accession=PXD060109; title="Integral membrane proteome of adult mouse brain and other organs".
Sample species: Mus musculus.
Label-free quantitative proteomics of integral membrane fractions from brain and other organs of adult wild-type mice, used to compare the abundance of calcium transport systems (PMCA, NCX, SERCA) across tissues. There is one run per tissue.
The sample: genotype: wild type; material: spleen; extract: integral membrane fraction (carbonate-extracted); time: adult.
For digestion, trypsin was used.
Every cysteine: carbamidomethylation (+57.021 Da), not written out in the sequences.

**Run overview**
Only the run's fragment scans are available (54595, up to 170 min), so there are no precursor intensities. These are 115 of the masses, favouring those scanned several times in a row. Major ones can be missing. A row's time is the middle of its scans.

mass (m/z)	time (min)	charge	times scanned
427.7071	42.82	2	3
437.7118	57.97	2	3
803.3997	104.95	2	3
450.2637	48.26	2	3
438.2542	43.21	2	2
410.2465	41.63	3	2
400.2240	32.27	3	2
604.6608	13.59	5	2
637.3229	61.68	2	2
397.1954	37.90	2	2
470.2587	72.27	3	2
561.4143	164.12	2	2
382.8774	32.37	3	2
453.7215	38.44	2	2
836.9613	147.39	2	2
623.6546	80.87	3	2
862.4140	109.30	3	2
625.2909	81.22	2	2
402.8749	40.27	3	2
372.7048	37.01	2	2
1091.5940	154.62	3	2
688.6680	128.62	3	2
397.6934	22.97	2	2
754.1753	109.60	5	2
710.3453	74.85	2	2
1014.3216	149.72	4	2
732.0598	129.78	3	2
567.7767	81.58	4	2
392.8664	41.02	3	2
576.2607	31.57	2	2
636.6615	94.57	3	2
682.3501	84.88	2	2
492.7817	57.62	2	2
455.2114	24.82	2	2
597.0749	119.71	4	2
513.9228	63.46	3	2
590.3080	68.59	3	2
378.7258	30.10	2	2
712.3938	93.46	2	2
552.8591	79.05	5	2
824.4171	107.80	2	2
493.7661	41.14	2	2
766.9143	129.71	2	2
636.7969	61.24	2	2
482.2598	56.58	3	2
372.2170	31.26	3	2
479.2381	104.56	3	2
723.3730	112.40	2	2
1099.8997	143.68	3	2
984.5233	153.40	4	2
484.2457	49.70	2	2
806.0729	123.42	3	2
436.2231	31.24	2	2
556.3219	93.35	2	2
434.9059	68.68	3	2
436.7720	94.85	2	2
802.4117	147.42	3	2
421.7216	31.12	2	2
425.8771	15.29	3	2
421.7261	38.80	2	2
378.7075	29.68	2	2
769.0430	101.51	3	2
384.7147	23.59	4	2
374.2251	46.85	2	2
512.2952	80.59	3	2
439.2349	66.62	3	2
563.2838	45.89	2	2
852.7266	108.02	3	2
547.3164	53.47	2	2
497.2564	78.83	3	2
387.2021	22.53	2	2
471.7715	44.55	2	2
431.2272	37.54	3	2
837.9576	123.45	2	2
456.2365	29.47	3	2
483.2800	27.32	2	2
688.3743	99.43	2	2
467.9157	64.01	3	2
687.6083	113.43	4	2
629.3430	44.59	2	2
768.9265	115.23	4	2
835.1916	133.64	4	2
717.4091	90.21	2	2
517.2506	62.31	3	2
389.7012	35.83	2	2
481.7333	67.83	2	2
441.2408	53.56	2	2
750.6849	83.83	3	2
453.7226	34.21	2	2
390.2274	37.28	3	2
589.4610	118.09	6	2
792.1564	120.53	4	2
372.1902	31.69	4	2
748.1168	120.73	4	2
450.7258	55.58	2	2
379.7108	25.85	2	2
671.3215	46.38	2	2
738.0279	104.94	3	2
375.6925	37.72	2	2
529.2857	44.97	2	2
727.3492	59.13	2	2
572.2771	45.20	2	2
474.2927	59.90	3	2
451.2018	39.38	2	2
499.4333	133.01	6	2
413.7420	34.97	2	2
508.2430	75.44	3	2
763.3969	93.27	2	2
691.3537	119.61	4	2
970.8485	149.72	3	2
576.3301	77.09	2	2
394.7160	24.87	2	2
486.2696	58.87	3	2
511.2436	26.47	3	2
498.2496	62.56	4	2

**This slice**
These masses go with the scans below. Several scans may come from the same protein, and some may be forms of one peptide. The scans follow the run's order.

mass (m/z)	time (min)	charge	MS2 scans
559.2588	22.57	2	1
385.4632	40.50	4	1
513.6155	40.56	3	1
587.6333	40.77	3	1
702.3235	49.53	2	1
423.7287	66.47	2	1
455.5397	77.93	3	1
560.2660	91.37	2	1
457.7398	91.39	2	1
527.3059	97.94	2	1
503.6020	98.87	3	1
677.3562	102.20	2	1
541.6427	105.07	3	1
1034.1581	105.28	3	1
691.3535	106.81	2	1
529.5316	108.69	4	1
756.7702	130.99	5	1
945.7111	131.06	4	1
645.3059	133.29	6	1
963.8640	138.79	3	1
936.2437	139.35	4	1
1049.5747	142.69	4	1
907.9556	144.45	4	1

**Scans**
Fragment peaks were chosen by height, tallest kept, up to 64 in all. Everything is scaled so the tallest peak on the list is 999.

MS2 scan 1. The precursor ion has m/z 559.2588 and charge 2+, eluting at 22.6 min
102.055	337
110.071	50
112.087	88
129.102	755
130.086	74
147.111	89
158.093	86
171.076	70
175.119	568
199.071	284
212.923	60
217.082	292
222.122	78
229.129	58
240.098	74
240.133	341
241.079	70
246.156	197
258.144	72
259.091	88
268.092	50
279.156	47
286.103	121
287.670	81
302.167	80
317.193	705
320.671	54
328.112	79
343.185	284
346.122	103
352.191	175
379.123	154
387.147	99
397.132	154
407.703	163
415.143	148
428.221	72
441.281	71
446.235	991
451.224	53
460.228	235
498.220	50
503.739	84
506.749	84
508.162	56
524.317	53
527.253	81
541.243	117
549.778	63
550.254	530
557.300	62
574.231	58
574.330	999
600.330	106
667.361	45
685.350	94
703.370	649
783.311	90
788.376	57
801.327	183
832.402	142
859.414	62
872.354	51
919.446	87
Possible peptides:
1. (-17.03)-QSSEEKEAAR, probability 99%
Source protein: Guanine nucleotide-binding protein G(z) subunit alpha (Gnaz, O70443)
Peak labels:
immonium E	102.055
immonium R-NH3	112.087
y1-NH3	158.093
a2	171.076
y1	175.119
b2	199.071
int(SE)	217.082
y2-NH3	229.129
int(EK-H2O)	240.133
int(EE-H2O)	241.079
y2	246.156
int(EK)	258.144
int(EE)	259.091
b3-H2O	268.092
y5-NH3 2+	279.156
b3	286.103
y5 2+	287.670
y3	317.193
int(SEE-H2O)	328.112
y6-H2O 2+	343.185
int(SEE)	346.122
y6 2+	352.191
a4	387.147
b4-H2O	397.132
y7-H2O 2+	407.703
b4	415.143
y4-H2O	428.221
y4	446.235
y8-H2O 2+	451.224
y8 2+	460.228
y9 2+	503.739
precursor-H2O 2+	550.254
y5-NH3	557.300
y5	574.330
y6	703.370
b7-H2O	783.311
b7	801.327
b8	872.354
y8	919.446

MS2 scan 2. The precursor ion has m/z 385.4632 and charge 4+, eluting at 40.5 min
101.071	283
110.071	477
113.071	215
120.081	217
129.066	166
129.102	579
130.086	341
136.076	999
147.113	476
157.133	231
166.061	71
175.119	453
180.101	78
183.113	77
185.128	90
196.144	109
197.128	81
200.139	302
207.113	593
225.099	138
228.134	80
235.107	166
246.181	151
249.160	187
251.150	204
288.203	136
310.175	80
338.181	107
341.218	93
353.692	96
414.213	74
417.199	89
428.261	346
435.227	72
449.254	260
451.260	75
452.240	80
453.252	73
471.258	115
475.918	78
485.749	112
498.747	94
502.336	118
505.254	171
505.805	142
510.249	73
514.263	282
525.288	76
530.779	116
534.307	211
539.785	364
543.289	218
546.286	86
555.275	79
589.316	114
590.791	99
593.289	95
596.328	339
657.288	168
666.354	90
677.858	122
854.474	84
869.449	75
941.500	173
Possible peptides:
1. LAYLHSHKDEVVK, probability 99%
Source protein: Ras GTPase-activating-like protein IQGAP1 (Iqgap1, Q9JKF1)
Peak labels:
immonium H	110.071
y1-H2O	129.102
y1-NH3	130.086
immonium Y	136.076
y1	147.113
a2	157.133
b2	185.128
y2	246.181
int(LHS)	338.181
int(YLH)	414.213
y11 3+	452.240
y8 2+	471.258
y12 3+	475.918
y9-H2O 2+	530.779
y9 2+	539.785
y5	589.316
y10 2+	596.328
y11 2+	677.858
y7	854.474
y8	941.500

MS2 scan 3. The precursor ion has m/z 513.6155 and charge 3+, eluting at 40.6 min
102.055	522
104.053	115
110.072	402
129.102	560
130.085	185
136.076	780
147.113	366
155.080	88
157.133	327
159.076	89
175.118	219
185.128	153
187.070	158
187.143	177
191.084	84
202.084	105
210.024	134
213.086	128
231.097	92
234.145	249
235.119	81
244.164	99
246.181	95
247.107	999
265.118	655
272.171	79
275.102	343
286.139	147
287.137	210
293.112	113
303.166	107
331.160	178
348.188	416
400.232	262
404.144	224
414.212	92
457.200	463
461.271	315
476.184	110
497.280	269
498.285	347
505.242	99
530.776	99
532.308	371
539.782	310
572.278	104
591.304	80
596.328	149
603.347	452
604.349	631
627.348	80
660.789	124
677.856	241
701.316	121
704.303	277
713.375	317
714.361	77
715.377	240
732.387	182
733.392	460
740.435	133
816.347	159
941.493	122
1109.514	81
The same neutral mass as scan 2, in a different charge state and at about the same time. Recurring here: scan 2's b2, y1, y2, y8, y9 2+, y10 2+ and y11 2+.
Possible peptides:
1. LAYLHSHKDEVVK, probability 99%
Source protein: Ras GTPase-activating-like protein IQGAP1 (Iqgap1, Q9JKF1)
Peak labels:
immonium E	102.055
immonium H	110.072
y1-H2O	129.102
y1-NH3	130.085
immonium Y	136.076
y1	147.113
a2	157.133
b2	185.128
y2	246.181
b3	348.188
int(YLH)	414.212
b4	461.271
y9-H2O 2+	530.776
y9 2+	539.782
y10 2+	596.328
y11 2+	677.856
y12 2+	713.375
y8	941.493

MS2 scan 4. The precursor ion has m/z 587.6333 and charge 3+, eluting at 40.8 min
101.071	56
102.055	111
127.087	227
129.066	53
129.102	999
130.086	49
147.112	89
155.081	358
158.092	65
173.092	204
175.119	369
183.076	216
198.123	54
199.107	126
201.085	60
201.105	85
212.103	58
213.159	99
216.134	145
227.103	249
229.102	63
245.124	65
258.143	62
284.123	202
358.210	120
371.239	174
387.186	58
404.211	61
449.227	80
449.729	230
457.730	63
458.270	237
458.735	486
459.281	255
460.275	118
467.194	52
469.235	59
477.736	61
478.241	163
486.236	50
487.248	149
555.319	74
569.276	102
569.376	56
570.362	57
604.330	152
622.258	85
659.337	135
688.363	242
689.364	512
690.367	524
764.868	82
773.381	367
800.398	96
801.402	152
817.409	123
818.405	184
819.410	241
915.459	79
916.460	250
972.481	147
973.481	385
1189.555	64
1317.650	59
Possible peptides:
1. SKPMKEDNNLSLQEK, probability 90%
Source protein: Ras GTPase-activating-like protein IQGAP1 (Iqgap1, Q9JKF1)
Peak labels:
immonium Q	101.071
immonium E	102.055
y1-H2O	129.102
y1-NH3	130.086
y1	147.112
b2-H2O	198.123
b2-NH3	199.107
b2	216.134
y2-H2O	258.143
y3-NH3	387.186
y3	404.211
y5	604.330
y11 2+	659.337
y13-NH3 2+	764.868
y13 2+	773.381
y10	1189.555
y11	1317.650

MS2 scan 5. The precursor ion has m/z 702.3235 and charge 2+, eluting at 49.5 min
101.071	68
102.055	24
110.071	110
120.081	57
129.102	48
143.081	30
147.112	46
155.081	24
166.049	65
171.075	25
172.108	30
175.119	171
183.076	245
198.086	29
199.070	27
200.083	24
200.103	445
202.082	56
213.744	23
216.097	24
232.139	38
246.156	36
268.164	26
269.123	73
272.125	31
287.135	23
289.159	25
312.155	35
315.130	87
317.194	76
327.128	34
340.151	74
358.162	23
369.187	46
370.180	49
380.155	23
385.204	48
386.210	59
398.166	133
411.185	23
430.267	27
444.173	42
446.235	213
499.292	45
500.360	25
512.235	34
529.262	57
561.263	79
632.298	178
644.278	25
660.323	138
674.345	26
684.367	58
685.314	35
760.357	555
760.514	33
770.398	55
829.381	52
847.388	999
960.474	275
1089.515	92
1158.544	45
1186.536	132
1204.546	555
Possible peptides:
1. AQS(+27.99)ELSGAADEAAR, probability 90%
Source protein: ATP synthase F(1) complex subunit delta, mitochondrial (Atp5f1d, Q9D3D9)
Peak labels:
immonium Q	101.071
immonium E	102.055
int(AA)	143.081
a2	172.108
y1	175.119
b2-NH3	183.076
int(SGA-H2O)	198.086
b2	200.103
int(SGA)	216.097
y2	246.156
int(EAA)	272.125
a3	287.135
b3	315.130
y3	317.194
int(S(+27.99)EL-H2O)	340.151
int(S(+27.99)EL)	358.162
b4	444.173
y4	446.235
y5	561.263
y6	632.298
y8	760.357
y9-H2O	829.381
y9	847.388
y10	960.474
y11	1089.515
y12-H2O	1186.536
y12	1204.546

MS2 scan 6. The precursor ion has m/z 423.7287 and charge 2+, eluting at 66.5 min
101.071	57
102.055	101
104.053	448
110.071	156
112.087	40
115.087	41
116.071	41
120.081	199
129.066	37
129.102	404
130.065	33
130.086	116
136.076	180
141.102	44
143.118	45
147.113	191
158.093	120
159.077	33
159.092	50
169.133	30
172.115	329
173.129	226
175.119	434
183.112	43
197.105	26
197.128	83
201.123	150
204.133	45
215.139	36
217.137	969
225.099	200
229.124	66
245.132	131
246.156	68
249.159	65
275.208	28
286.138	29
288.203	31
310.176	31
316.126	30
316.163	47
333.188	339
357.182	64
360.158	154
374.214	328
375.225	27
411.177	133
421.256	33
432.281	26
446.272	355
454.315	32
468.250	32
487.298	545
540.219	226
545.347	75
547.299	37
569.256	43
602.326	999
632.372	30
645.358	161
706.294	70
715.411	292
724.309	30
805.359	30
Possible peptides:
1. MLDLGAAR, probability 99%
Source protein: ATP synthase F(1) complex subunit delta, mitochondrial (Atp5f1d, Q9D3D9)
Peak labels:
int(GA-CO)	101.071
immonium M	104.053
immonium R-NH3	112.087
int(GA)	129.066
y1-NH3	158.093
y1	175.119
a2	217.137
b2	245.132
y2	246.156
int(DLG)	286.138
b3	360.158
y4	374.214
y5	487.298
y6	602.326
y7	715.411

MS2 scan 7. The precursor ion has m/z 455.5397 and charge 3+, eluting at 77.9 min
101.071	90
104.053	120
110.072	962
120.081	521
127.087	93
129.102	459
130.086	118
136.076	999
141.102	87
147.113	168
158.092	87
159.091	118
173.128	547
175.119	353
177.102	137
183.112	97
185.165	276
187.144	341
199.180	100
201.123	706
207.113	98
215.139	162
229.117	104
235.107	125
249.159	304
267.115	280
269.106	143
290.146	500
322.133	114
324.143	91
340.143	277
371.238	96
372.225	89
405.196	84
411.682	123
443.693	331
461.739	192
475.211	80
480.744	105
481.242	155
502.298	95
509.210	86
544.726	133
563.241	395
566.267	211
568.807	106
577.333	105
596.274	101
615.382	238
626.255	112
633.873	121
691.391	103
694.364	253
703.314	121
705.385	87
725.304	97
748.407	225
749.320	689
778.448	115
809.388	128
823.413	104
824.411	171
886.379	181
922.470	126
Possible peptides:
1. IYAMHWGTDS(+27.99)R, probability 90%
Source protein: Guanine nucleotide-binding protein G(I)/G(S)/G(T) subunit beta-1 (Gnb1, P62874) (or a close relative)
Peak labels:
immonium M	104.053
immonium H	110.072
immonium Y	136.076
y1-NH3	158.092
immonium W	159.091
y1	175.119
a2	249.159
y2	290.146
int(AMH)	340.143
y7 2+	443.693
y8 2+	509.210
y9 2+	544.726
y5	563.241
y6	749.320
y7	886.379

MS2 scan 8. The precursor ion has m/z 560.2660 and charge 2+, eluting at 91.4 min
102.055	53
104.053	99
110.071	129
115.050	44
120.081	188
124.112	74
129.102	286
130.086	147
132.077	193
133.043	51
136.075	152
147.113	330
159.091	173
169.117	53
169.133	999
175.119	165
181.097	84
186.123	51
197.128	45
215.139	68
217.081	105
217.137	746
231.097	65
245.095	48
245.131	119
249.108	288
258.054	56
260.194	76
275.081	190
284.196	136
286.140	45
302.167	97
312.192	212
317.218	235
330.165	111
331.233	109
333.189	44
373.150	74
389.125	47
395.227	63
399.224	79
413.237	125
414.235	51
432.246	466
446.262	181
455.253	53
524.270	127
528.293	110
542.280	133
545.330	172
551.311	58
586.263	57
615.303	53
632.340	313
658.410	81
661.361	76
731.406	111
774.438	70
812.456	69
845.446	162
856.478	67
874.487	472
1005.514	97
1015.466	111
Possible peptides:
1. NCNVWDALK, probability 99%
Source protein: Guanine nucleotide-binding protein G(I)/G(S)/G(T) subunit beta-1 (Gnb1, P62874)
Peak labels:
y1-H2O	129.102
y1-NH3	130.086
immonium C(cam)	133.043
y1	147.113
immonium W	159.091
b2-NH3	258.054
y2	260.194
b2	275.081
y3	331.233
int(WDA)	373.150
b3	389.125
y4	446.262
y5	632.340
y6	731.406
y7	845.446

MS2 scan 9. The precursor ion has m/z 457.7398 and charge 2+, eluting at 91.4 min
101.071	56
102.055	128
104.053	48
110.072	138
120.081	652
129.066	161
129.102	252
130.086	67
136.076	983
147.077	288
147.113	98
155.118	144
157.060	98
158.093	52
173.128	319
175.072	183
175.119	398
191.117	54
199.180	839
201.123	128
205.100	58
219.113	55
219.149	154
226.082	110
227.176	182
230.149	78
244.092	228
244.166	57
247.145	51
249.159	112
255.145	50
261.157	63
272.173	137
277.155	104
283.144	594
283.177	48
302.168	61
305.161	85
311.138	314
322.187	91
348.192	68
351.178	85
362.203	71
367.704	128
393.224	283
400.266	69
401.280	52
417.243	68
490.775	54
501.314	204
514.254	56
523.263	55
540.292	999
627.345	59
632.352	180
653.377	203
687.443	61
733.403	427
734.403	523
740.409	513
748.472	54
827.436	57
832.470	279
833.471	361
Possible peptides:
1. SSSIFAFR, probability 99%
Source protein: Lysosomal proton-coupled steroid conjugate and bile acid symporter SLC46A3 (Slc46a3, Q9DC26)
Peak labels:
immonium F	120.081
a2	147.077
b2-H2O	157.060
y1-NH3	158.093
b2	175.072
y1	175.119
b3-H2O	244.092
y2-NH3	305.161
y2	322.187
int(SIF)	348.192
y3	393.224
y4-NH3	523.263
y4	540.292
y5	653.377
y6	740.409
y7	827.436
Likely also present: IIYFVTMTKPR (3+), giving b2 227.176, y2 272.173, y3 400.266, y4 501.314, y5 632.352, y6 733.403, y7 832.470

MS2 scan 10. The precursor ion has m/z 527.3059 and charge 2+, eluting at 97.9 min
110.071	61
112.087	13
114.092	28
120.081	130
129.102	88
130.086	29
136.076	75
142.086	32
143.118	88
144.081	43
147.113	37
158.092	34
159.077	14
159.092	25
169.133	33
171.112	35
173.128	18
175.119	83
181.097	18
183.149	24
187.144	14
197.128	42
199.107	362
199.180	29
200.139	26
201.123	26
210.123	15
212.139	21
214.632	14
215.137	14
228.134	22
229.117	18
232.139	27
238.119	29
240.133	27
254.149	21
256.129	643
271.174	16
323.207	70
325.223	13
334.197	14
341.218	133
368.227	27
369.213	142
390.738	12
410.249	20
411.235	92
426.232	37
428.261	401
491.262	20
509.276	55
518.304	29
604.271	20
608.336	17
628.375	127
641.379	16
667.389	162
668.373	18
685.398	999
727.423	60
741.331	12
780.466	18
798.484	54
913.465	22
Possible peptides:
1. TPVASAALPAR, probability 75%
Source protein: Codanin-1 (Cdan1, Q8CC12), if the peptide is right
Peak labels:
immonium R-NH3	112.087
y1-NH3	158.092
int(AS)	159.077
int(PV-CO)	169.133
a2	171.112
y1	175.119
b2-H2O	181.097
int(PV)	197.128
b2	199.107
y7-H2O 2+	334.197
a4	341.218
b4	369.213
int(PVASA)	426.232
b6-H2O	509.276
precursor-H2O 2+	518.304
y7-H2O	667.389
y7-NH3	668.373
y7	685.398

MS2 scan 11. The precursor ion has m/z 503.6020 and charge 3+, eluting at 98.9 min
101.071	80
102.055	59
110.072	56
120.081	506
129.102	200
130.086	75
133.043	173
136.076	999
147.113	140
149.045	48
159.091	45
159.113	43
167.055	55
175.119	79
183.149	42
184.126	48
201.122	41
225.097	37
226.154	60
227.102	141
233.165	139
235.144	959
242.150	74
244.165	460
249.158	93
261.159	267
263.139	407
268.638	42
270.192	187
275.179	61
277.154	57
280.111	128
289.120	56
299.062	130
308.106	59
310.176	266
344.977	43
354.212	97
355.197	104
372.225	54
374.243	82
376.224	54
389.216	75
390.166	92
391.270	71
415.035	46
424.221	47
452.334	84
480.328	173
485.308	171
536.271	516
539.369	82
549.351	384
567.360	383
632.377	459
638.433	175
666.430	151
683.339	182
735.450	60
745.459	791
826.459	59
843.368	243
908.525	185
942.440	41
Possible peptides:
1. RIPLSVCFPEYK, probability 99%
Source protein: Guanine nucleotide-binding protein G(z) subunit alpha (Gnaz, O70443)
Peak labels:
immonium E	102.055
immonium F	120.081
y1-H2O	129.102
y1-NH3	130.086
immonium C(cam)	133.043
immonium Y	136.076
y1	147.113
b3-H2O 2+	175.119
b3 2+	184.126
int(LS)	201.122
int(PE)	227.102
y4 2+	268.638
b2	270.192
b5-H2O 2+	275.179
int(CF-CO)	280.111
int(CF)	308.106
y2	310.176
int(PEY)	390.166
a4	452.334
b4	480.328
y4	536.271
a5	539.369
b5-H2O	549.351
b5	567.360
a6	638.433
b6	666.430
y5	683.339
b7	826.459
y6	843.368
y7	942.440
Likely also present: VYLFLQPK (2+), giving y2 244.165, b2 263.139, y3 372.225, b3 376.224, y4 485.308, y5 632.377, y6 745.459, y7 908.525

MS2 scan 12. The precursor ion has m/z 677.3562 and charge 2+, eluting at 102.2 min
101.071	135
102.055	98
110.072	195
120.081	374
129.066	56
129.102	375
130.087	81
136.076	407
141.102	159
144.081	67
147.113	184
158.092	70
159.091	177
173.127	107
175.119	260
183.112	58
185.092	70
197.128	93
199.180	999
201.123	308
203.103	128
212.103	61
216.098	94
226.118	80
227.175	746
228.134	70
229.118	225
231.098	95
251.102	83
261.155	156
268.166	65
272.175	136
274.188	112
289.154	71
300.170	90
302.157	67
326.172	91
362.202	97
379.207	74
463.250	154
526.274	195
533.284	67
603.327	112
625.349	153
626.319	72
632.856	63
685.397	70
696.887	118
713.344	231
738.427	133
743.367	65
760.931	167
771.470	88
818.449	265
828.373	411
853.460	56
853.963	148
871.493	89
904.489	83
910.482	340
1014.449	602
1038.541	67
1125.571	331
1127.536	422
Possible peptides:
1. LIIWDSYTTNK, probability 99%
Source protein: Guanine nucleotide-binding protein G(I)/G(S)/G(T) subunit beta-1 (Gnb1, P62874) (or a close relative)
Peak labels:
y1-H2O	129.102
y1-NH3	130.087
immonium Y	136.076
y1	147.113
immonium W	159.091
int(TT-H2O)	185.092
a2	199.180
int(TT)	203.103
int(TN)	216.098
b2	227.175
int(SY)	251.102
y2	261.155
int(IW-CO)	272.175
int(IW)	300.170
y3	362.202
y4	463.250
y5	626.319
y6	713.344
y7	828.373
y8	1014.449
y9	1127.536

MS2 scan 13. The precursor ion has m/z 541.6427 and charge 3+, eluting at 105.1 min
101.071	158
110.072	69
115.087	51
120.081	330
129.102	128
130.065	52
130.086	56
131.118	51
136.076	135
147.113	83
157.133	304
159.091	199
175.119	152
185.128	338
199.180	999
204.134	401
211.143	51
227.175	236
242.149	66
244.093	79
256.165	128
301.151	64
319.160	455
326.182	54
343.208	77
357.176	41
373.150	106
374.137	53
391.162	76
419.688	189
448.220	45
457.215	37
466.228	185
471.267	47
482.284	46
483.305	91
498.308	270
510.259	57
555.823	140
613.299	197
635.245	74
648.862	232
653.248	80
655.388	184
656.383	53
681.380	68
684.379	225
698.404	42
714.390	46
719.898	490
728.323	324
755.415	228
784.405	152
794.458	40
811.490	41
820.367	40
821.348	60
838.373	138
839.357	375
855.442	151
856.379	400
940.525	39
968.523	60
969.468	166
Possible peptides:
1. LAAAWDALIAQPARR, probability 99%
Source protein: ADP-dependent glucokinase (Adpgk, Q8VDL4)
Peak labels:
immonium Q	101.071
a2	157.133
immonium W	159.091
y1	175.119
b2	185.128
b3	256.165
int(AWD)	373.150
y4-NH3	482.284
y9 2+	498.308
y10 2+	555.823
y11 2+	648.862
y6-NH3	681.380
y12 2+	684.379
y6	698.404
y13 2+	719.898
y14 2+	755.415
y7-NH3	794.458
y7	811.490

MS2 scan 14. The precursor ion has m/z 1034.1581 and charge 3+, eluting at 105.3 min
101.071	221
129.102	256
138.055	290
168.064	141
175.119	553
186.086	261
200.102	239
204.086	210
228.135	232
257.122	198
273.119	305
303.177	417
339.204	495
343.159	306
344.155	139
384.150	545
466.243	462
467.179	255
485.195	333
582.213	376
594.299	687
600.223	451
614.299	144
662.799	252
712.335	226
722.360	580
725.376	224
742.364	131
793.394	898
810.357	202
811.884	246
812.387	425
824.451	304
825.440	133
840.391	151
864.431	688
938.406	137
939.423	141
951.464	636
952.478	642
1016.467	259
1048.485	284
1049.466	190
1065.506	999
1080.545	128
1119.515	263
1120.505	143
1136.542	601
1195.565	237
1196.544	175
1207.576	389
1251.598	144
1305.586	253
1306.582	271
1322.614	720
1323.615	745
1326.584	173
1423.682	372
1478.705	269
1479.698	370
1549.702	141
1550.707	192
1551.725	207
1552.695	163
Possible peptides:
1. (-17.03)-QSGQTDPLQKEEVQAGVDAANSAAQQYQR, probability 99%
Source protein: Ras GTPase-activating-like protein IQGAP1 (Iqgap1, Q9JKF1)
Peak labels:
immonium Q	101.071
y1	175.119
int(GQ)	186.086
int(QA)	200.102
int(VQ)	228.135
int(QQ)	257.122
int(SGQ)	273.119
y2	303.177
int(PLQ)	339.204
int(AGVD)	343.159
int(AANS)	344.155
b4	384.150
y3	466.243
b5	485.195
b6-H2O	582.213
y4	594.299
b6	600.223
b12 2+	662.799
b13 2+	712.335
y5	722.360
y6	793.394
b8	810.357
b15 2+	811.884
b15 2+ isotope	812.387
b16 2+	840.391
y7	864.431
b9	938.406
y8	951.464
b10-H2O	1048.485
y9	1065.506
y10-NH3	1119.515
y10	1136.542
b11	1195.565
y11	1207.576
y12-NH3	1305.586
b12-H2O	1306.582
y12	1322.614
y12 isotope	1323.615
b13	1423.682
y14	1478.705
y14 isotope	1479.698
b14	1551.725

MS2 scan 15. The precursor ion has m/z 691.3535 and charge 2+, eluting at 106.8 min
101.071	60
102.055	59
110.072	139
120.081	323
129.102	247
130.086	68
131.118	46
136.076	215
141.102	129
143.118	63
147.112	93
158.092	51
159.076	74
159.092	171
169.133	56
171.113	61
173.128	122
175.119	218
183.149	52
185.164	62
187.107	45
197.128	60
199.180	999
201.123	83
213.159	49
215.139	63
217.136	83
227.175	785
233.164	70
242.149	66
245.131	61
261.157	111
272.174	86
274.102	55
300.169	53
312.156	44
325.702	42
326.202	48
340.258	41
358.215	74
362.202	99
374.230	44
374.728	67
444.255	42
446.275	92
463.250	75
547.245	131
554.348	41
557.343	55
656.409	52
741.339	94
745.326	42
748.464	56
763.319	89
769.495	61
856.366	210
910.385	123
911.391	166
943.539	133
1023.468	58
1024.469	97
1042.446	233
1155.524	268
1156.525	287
Relative to scan 12, this peptide measures about 27.99 Da heavier. Recurring here: that scan's b2, y1, y2, y3 and y4. Shifted by that mass: that scan's y6 to 741.339, y7 to 856.366, y8 to 1042.446, y9 to 1155.524.
Possible peptides:
1. LIIWDS(+27.99)YTTNK, probability 85%
Source protein: Guanine nucleotide-binding protein G(I)/G(S)/G(T) subunit beta-1 (Gnb1, P62874) (or a close relative)
Peak labels:
y1-H2O	129.102
y1-NH3	130.086
immonium Y	136.076
y1	147.112
immonium W	159.092
a2	199.180
b2	227.175
y2	261.157
int(IW-CO)	272.174
int(IW)	300.169
b3	340.258
y3	362.202
y4	463.250
y6	741.339
y7	856.366
y8	1042.446
y9	1155.524
y9 isotope	1156.525

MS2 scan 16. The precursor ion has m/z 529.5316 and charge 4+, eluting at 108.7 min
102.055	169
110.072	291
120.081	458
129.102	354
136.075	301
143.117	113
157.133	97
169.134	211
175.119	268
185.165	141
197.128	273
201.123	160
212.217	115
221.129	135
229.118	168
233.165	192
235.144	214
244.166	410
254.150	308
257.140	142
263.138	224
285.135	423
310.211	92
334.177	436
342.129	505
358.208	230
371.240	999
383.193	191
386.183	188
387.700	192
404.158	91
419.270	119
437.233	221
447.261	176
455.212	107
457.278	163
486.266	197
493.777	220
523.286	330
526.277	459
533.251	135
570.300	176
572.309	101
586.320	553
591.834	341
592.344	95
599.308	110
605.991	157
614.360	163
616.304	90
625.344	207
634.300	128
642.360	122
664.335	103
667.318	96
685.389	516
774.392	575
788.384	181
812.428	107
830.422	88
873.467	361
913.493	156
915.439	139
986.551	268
Possible peptides:
1. EGITFHFTPVLVCKDPVR, probability 99%
Source protein: ADP-dependent glucokinase (Adpgk, Q8VDL4)
Peak labels:
a1	102.055
immonium H	110.072
immonium F	120.081
y1	175.119
int(PVL)	310.211
y3	371.240
b4-H2O	383.193
int(TFH)	386.183
y6 2+	387.700
int(CKD)	404.158
y7 2+	437.233
y4	486.266
y8 2+	493.777
y13 3+	523.286
int(TFHF)	533.251
y14 3+	572.309
y10 2+	591.834
y15 3+	605.991
y5	614.360
y11 2+	642.360
b6-H2O	667.318
y6	774.392
y7	873.467
b8-H2O	915.439
y8	986.551

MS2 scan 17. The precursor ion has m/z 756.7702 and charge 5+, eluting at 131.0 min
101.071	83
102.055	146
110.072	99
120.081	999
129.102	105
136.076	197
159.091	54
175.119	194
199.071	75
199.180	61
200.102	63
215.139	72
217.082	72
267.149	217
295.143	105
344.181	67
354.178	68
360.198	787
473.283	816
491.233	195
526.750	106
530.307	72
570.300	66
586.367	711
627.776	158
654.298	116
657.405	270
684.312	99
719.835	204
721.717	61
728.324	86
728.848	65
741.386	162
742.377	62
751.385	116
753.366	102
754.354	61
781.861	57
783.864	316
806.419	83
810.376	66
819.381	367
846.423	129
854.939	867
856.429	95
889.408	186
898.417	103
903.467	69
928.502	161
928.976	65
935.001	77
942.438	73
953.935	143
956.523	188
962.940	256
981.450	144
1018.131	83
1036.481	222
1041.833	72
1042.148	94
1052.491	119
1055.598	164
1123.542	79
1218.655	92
Possible peptides:
1. FFSDKETFHDIAQAASEFPGAQHYVGGNAALIGQR, probability 99%
Source protein: ADP-dependent glucokinase (Adpgk, Q8VDL4)
Peak labels:
immonium Q	101.071
immonium E	102.055
immonium H	110.072
immonium F	120.081
immonium Y	136.076
y1	175.119
int(SE-H2O)	199.071
int(AQ)	200.102
int(SE)	217.082
a2	267.149
b2	295.143
a3	354.178
y3	360.198
y4	473.283
int(PGAQH)	491.233
y17 3+	570.300
y5	586.367
b10 2+	627.776
int(PGAQHY)	654.298
y6	657.405
b11 2+	684.312
b12 2+	719.835
precursor-NH3 5+	753.366
b13 2+	783.864
y16 2+	806.419
b14-H2O 2+	810.376
b14 2+	819.381
y17-NH3 2+	846.423
y17 2+	854.939
b16-H2O 2+	889.408
b16 2+	898.417
b17-H2O 2+	953.935
y10	956.523
b17 2+	962.940
b28 3+	1018.131
b18 2+	1036.481
y11	1055.598
y12	1218.655

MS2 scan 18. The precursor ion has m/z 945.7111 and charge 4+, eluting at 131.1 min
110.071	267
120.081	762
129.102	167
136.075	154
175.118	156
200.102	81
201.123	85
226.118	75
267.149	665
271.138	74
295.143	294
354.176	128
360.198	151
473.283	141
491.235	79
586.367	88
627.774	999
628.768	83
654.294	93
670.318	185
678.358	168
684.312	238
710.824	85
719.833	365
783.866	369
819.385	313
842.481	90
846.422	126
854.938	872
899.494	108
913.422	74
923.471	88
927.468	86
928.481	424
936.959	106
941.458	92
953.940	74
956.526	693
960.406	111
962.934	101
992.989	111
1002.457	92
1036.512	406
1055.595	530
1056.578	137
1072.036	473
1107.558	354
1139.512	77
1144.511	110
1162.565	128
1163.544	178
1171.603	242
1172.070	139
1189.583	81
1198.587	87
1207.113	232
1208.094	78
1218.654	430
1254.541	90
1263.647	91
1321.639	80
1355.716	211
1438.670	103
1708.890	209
The same neutral mass as scan 17, at another charge and at about the same time. The peaks in common include that scan's y1, y3, y4, y5, y10, y11, y12 and y17 2+.
Possible peptides:
1. FFSDKETFHDIAQAASEFPGAQHYVGGNAALIGQR, probability 99%
Source protein: ADP-dependent glucokinase (Adpgk, Q8VDL4)
Peak labels:
immonium H	110.071
immonium F	120.081
immonium Y	136.075
y1	175.118
int(AQ)	200.102
int(PGA)	226.118
a2	267.149
int(AQA)	271.138
b2	295.143
a3	354.176
y3	360.198
y4	473.283
int(PGAQH)	491.235
y5	586.367
b10 2+	627.774
int(PGAQHY)	654.294
y13 2+	678.358
b11 2+	684.312
b12-H2O 2+	710.824
b12 2+	719.833
b13 2+	783.866
b14 2+	819.385
y8	842.481
y17-NH3 2+	846.422
y17 2+	854.938
y9	899.494
y18 2+	928.481
precursor-NH3 4+	941.458
b17-H2O 2+	953.940
y10	956.526
b17 2+	962.934
y19 2+	992.989
b8	1002.457
y20 2+	1036.512
y11	1055.595
y21 2+	1072.036
y22 2+	1107.558
b9	1139.512
y33 3+	1162.565
y24-NH3 2+	1198.587
y24 2+	1207.113
y12	1218.654
b10	1254.541
y25 2+	1263.647
y13	1355.716
b12	1438.670
y17	1708.890

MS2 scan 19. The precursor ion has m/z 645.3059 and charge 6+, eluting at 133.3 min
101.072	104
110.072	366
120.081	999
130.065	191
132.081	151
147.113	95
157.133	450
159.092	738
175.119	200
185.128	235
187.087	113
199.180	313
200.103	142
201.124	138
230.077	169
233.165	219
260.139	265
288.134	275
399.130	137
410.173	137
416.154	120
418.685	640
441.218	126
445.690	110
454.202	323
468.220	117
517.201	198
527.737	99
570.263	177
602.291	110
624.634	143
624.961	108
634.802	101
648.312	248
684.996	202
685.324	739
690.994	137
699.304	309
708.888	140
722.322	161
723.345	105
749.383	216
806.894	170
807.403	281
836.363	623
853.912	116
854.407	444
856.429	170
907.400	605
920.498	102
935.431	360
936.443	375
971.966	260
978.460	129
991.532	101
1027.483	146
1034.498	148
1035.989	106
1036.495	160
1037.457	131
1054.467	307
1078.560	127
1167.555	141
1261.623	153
Possible peptides:
1. AQAHAENNAFITWNDIQACVDHVNLVVHEEHER, probability 99%
Source protein: Ras GTPase-activating-like protein IQGAP1 (Iqgap1, Q9JKF1)
Peak labels:
immonium Q	101.072
immonium H	110.072
immonium F	120.081
immonium W	159.092
y1	175.119
b2	200.103
int(ND)	230.077
int(TW-CO)	260.139
int(TW)	288.134
b8-NH3 2+	410.173
int(WND)	416.154
b8 2+	418.685
y3	441.218
b9-NH3 2+	445.690
b9 2+	454.202
y7 2+	468.220
int(TWND)	517.201
b10 2+	527.737
y4	570.263
y15 3+	624.634
b12 2+	634.802
y16 3+	648.312
y17 3+	690.994
y5	699.304
b7	722.322
y12 2+	749.383
y13 2+	806.894
b8	836.363
y14 2+	856.429
b9	907.400
y7	935.431
y15 2+	936.443
y16 2+	971.966
y17-NH3 2+	1027.483
y8	1034.498
y17 2+	1035.989
y17 2+ isotope	1036.495
b10	1054.467
b11	1167.555
y10	1261.623

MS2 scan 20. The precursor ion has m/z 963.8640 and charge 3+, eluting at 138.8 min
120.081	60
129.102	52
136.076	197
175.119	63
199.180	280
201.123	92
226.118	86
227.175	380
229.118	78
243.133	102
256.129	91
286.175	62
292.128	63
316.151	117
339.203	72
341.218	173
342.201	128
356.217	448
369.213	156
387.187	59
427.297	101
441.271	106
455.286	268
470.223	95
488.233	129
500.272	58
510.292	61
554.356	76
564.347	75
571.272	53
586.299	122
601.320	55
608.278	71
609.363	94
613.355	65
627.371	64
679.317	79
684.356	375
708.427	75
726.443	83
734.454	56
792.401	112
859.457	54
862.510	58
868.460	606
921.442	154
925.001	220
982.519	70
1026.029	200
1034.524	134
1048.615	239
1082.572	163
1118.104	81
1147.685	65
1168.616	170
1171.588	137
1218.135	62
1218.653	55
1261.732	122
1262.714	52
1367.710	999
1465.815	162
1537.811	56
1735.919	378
Possible peptides:
1. LLEVVTAISDIPTGIPVHLELASMTNR, probability 99%
Source protein: ADP-dependent glucokinase (Adpgk, Q8VDL4)
Peak labels:
y1	175.119
a2	199.180
int(VT)	201.123
b2	227.175
int(EV)	229.118
int(LE)	243.133
int(PTG)	256.129
int(TAI)	286.175
int(ISD)	316.151
int(LEV)	342.201
b3	356.217
int(IPTG)	369.213
int(AISD)	387.187
int(LEVV)	441.271
b4	455.286
b5	554.356
y10 2+	586.299
y5	608.278
y6	679.317
y12 2+	684.356
b7-H2O	708.427
b7	726.443
y7	792.401
y16-H2O 2+	859.457
y16 2+	868.460
y8	921.442
y17 2+	925.001
y18 2+	982.519
y19 2+	1026.029
y9	1034.524
y20 2+	1082.572
y21 2+	1118.104
y22 2+	1168.616
y10	1171.588
y23 2+	1218.135
y12	1367.710
y14	1537.811
y16	1735.919

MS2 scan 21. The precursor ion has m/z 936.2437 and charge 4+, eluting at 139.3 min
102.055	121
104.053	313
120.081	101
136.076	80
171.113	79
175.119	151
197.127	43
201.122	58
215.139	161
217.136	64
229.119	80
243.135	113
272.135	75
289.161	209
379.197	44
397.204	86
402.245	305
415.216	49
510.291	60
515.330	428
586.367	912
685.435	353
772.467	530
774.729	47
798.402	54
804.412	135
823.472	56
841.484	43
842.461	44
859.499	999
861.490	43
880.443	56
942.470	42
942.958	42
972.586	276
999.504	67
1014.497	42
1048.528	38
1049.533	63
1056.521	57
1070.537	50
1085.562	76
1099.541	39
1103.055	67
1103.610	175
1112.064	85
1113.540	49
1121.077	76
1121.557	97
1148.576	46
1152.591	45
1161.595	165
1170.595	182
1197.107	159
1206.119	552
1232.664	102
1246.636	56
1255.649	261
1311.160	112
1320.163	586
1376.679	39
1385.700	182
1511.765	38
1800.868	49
Possible peptides:
1. ELATLQQQSPEHSLTHPELTVAVEMLSSVALINR, probability 99%
Source protein: Ras GTPase-activating-like protein IQGAP1 (Iqgap1, Q9JKF1)
Peak labels:
a1	102.055
immonium M	104.053
int(VA)	171.113
y1	175.119
int(SL)	201.122
a2	215.139
int(VE)	229.119
b2	243.135
y2-NH3	272.135
y2	289.161
b4-H2O	397.204
y3	402.245
b4	415.216
b5-H2O	510.291
y4	515.330
y5	586.367
y6	685.435
y7	772.467
b22 3+	804.412
y8-H2O	841.484
y8	859.499
b24 3+	880.443
y9	972.586
b9	999.504
b19 2+	1070.537
y10	1103.610
b20-H2O 2+	1112.064
b21-H2O 2+	1161.595
b21 2+	1170.595
b22-H2O 2+	1197.107
b22 2+	1206.119
y11	1232.664
b23-H2O 2+	1246.636
b23 2+	1255.649
b24-H2O 2+	1311.160
b24 2+	1320.163
b25-H2O 2+	1376.679
b25 2+	1385.700
b16	1800.868

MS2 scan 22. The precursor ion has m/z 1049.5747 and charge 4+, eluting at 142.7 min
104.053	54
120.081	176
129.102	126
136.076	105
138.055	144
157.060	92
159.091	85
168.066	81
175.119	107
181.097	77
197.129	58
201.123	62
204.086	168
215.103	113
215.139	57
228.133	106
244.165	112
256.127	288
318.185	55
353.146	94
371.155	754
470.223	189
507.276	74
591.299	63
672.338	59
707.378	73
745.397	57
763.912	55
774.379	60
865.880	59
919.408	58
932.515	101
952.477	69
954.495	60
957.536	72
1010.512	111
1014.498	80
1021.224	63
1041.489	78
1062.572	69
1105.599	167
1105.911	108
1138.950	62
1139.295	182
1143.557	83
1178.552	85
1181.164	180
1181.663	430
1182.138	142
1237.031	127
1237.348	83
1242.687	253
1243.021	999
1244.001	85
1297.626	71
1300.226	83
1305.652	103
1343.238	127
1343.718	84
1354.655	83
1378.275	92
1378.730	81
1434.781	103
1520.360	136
Possible peptides:
1. (+27.99)-QVDVPTLTGAFGILASHVPTLQVLRPGLVVVHTEDGTTTK, probability 40%
Source protein: ATP synthase F(1) complex subunit delta, mitochondrial (Atp5f1d, Q9D3D9), if the peptide is right
Peak labels:
immonium F	120.081
y1-H2O	129.102
b1	157.060
a2	228.133
b2	256.127
b3-H2O	353.146
b3	371.155
b4	470.223
y5	507.276
b10	1010.512
y33 3+	1138.950
y22 2+	1181.164
y22 2+ isotope	1181.663
y36 3+	1242.687
y36 3+ isotope	1243.021

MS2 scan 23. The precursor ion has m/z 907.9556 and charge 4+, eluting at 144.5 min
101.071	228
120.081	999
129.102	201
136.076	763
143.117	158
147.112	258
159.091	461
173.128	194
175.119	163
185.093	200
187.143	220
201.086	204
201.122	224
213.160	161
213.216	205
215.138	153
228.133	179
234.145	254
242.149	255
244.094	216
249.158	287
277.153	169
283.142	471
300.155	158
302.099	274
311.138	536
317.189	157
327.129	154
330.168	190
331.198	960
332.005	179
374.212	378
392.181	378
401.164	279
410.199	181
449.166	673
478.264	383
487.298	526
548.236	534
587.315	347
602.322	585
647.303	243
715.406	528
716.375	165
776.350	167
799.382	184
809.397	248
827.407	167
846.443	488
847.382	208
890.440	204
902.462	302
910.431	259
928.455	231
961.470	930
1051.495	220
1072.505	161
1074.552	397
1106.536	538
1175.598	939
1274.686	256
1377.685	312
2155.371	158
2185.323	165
Compared with scan 6, the neutral mass is about 2782.35 Da heavier. Shared peaks include that scan's y1, y4, y5, y6 and y7.
Possible peptides:
1. YFVSSGSVTVNADSSVQLLAEEAVTLDMLDLGAAR, probability 90%
Source protein: ATP synthase F(1) complex subunit delta, mitochondrial (Atp5f1d, Q9D3D9)
Peak labels:
immonium Q	101.071
immonium F	120.081
immonium Y	136.076
int(VT-CO)	173.128
y1	175.119
int(TL-CO)	187.143
int(AE)	201.086
int(VT)	201.122
int(TL)	215.138
int(VQ)	228.133
int(QL)	242.149
a2	283.142
int(EAV)	300.155
b2	311.138
y3	317.189
y4	374.212
int(AEEA)	401.164
b3	410.199
y5	487.298
y6	602.322
y7	715.406
b8	827.407
y8	846.443
b9-H2O	910.431
b9	928.455
y9	961.470
y10	1074.552
y11	1175.598
y12	1274.686

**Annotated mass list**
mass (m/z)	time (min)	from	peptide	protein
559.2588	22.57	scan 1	(-17.03)-QSSEEKEAAR	Gnaz
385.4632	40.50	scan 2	LAYLHSHKDEVVK	Iqgap1
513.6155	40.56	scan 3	LAYLHSHKDEVVK	Iqgap1
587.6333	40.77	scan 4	SKPMKEDNNLSLQEK	Iqgap1
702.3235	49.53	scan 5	AQS(+27.99)ELSGAADEAAR	Atp5f1d
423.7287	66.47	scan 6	MLDLGAAR	Atp5f1d
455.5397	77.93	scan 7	IYAMHWGTDS(+27.99)R	Gnb1 (or a close relative)
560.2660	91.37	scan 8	NCNVWDALK	Gnb1
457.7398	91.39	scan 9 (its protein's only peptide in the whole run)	SSSIFAFR	Slc46a3 (rests on one peptide)
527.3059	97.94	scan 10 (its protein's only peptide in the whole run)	TPVASAALPAR (uncertain)	Cdan1, if the peptide is right (rests on one peptide)
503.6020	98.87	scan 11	RIPLSVCFPEYK	Gnaz
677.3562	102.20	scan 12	LIIWDSYTTNK	Gnb1 (or a close relative)
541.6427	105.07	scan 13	LAAAWDALIAQPARR	Adpgk
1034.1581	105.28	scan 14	(-17.03)-QSGQTDPLQKEEVQAGVDAANSAAQQYQR	Iqgap1
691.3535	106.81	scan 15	LIIWDS(+27.99)YTTNK	Gnb1 (or a close relative)
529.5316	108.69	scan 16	EGITFHFTPVLVCKDPVR	Adpgk
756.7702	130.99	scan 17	FFSDKETFHDIAQAASEFPGAQHYVGGNAALIGQR	Adpgk
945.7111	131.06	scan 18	FFSDKETFHDIAQAASEFPGAQHYVGGNAALIGQR	Adpgk
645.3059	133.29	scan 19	AQAHAENNAFITWNDIQACVDHVNLVVHEEHER	Iqgap1
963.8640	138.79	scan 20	LLEVVTAISDIPTGIPVHLELASMTNR	Adpgk
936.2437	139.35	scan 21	ELATLQQQSPEHSLTHPELTVAVEMLSSVALINR	Iqgap1
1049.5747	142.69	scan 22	(+27.99)-QVDVPTLTGAFGILASHVPTLQVLRPGLVVVHTEDGTTTK (only a guess)	Atp5f1d, if the peptide is right
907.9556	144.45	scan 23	YFVSSGSVTVNADSSVQLLAEEAVTLDMLDLGAAR	Atp5f1d

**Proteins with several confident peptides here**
- Scans 1 and 11: 2 peptides of Guanine nucleotide-binding protein G(z) subunit alpha (Gnaz, O70443). These scans cover residues 5-14 and 281-292 of its 355 residues.
- Scans 2, 3, 4, 14, 19 and 21: 5 peptides of Ras GTPase-activating-like protein IQGAP1 (Iqgap1, Q9JKF1). These scans cover residues 359-387, 432-465, 506-538, 799-811 and 1441-1455 of its 1657 residues.
- Scans 5, 6 and 23: 3 peptides of ATP synthase F(1) complex subunit delta, mitochondrial (Atp5f1d, Q9D3D9). These scans cover residues 97-131 and 137-150 of its 168 residues. Scan 22 may belong here too.
- Scans 7, 8, 12 and 15: 3 peptides of Guanine nucleotide-binding protein G(I)/G(S)/G(T) subunit beta-1 (Gnb1, P62874). These scans cover residues 58-68, 79-89 and 293-301 of its 340 residues. 2 of the peptides could also come from a close relative.
- Scans 13, 16, 17, 18 and 20: 4 peptides of ADP-dependent glucokinase (Adpgk, Q8VDL4). These scans cover residues 57-71, 132-166, 278-304 and 458-475 of its 496 residues.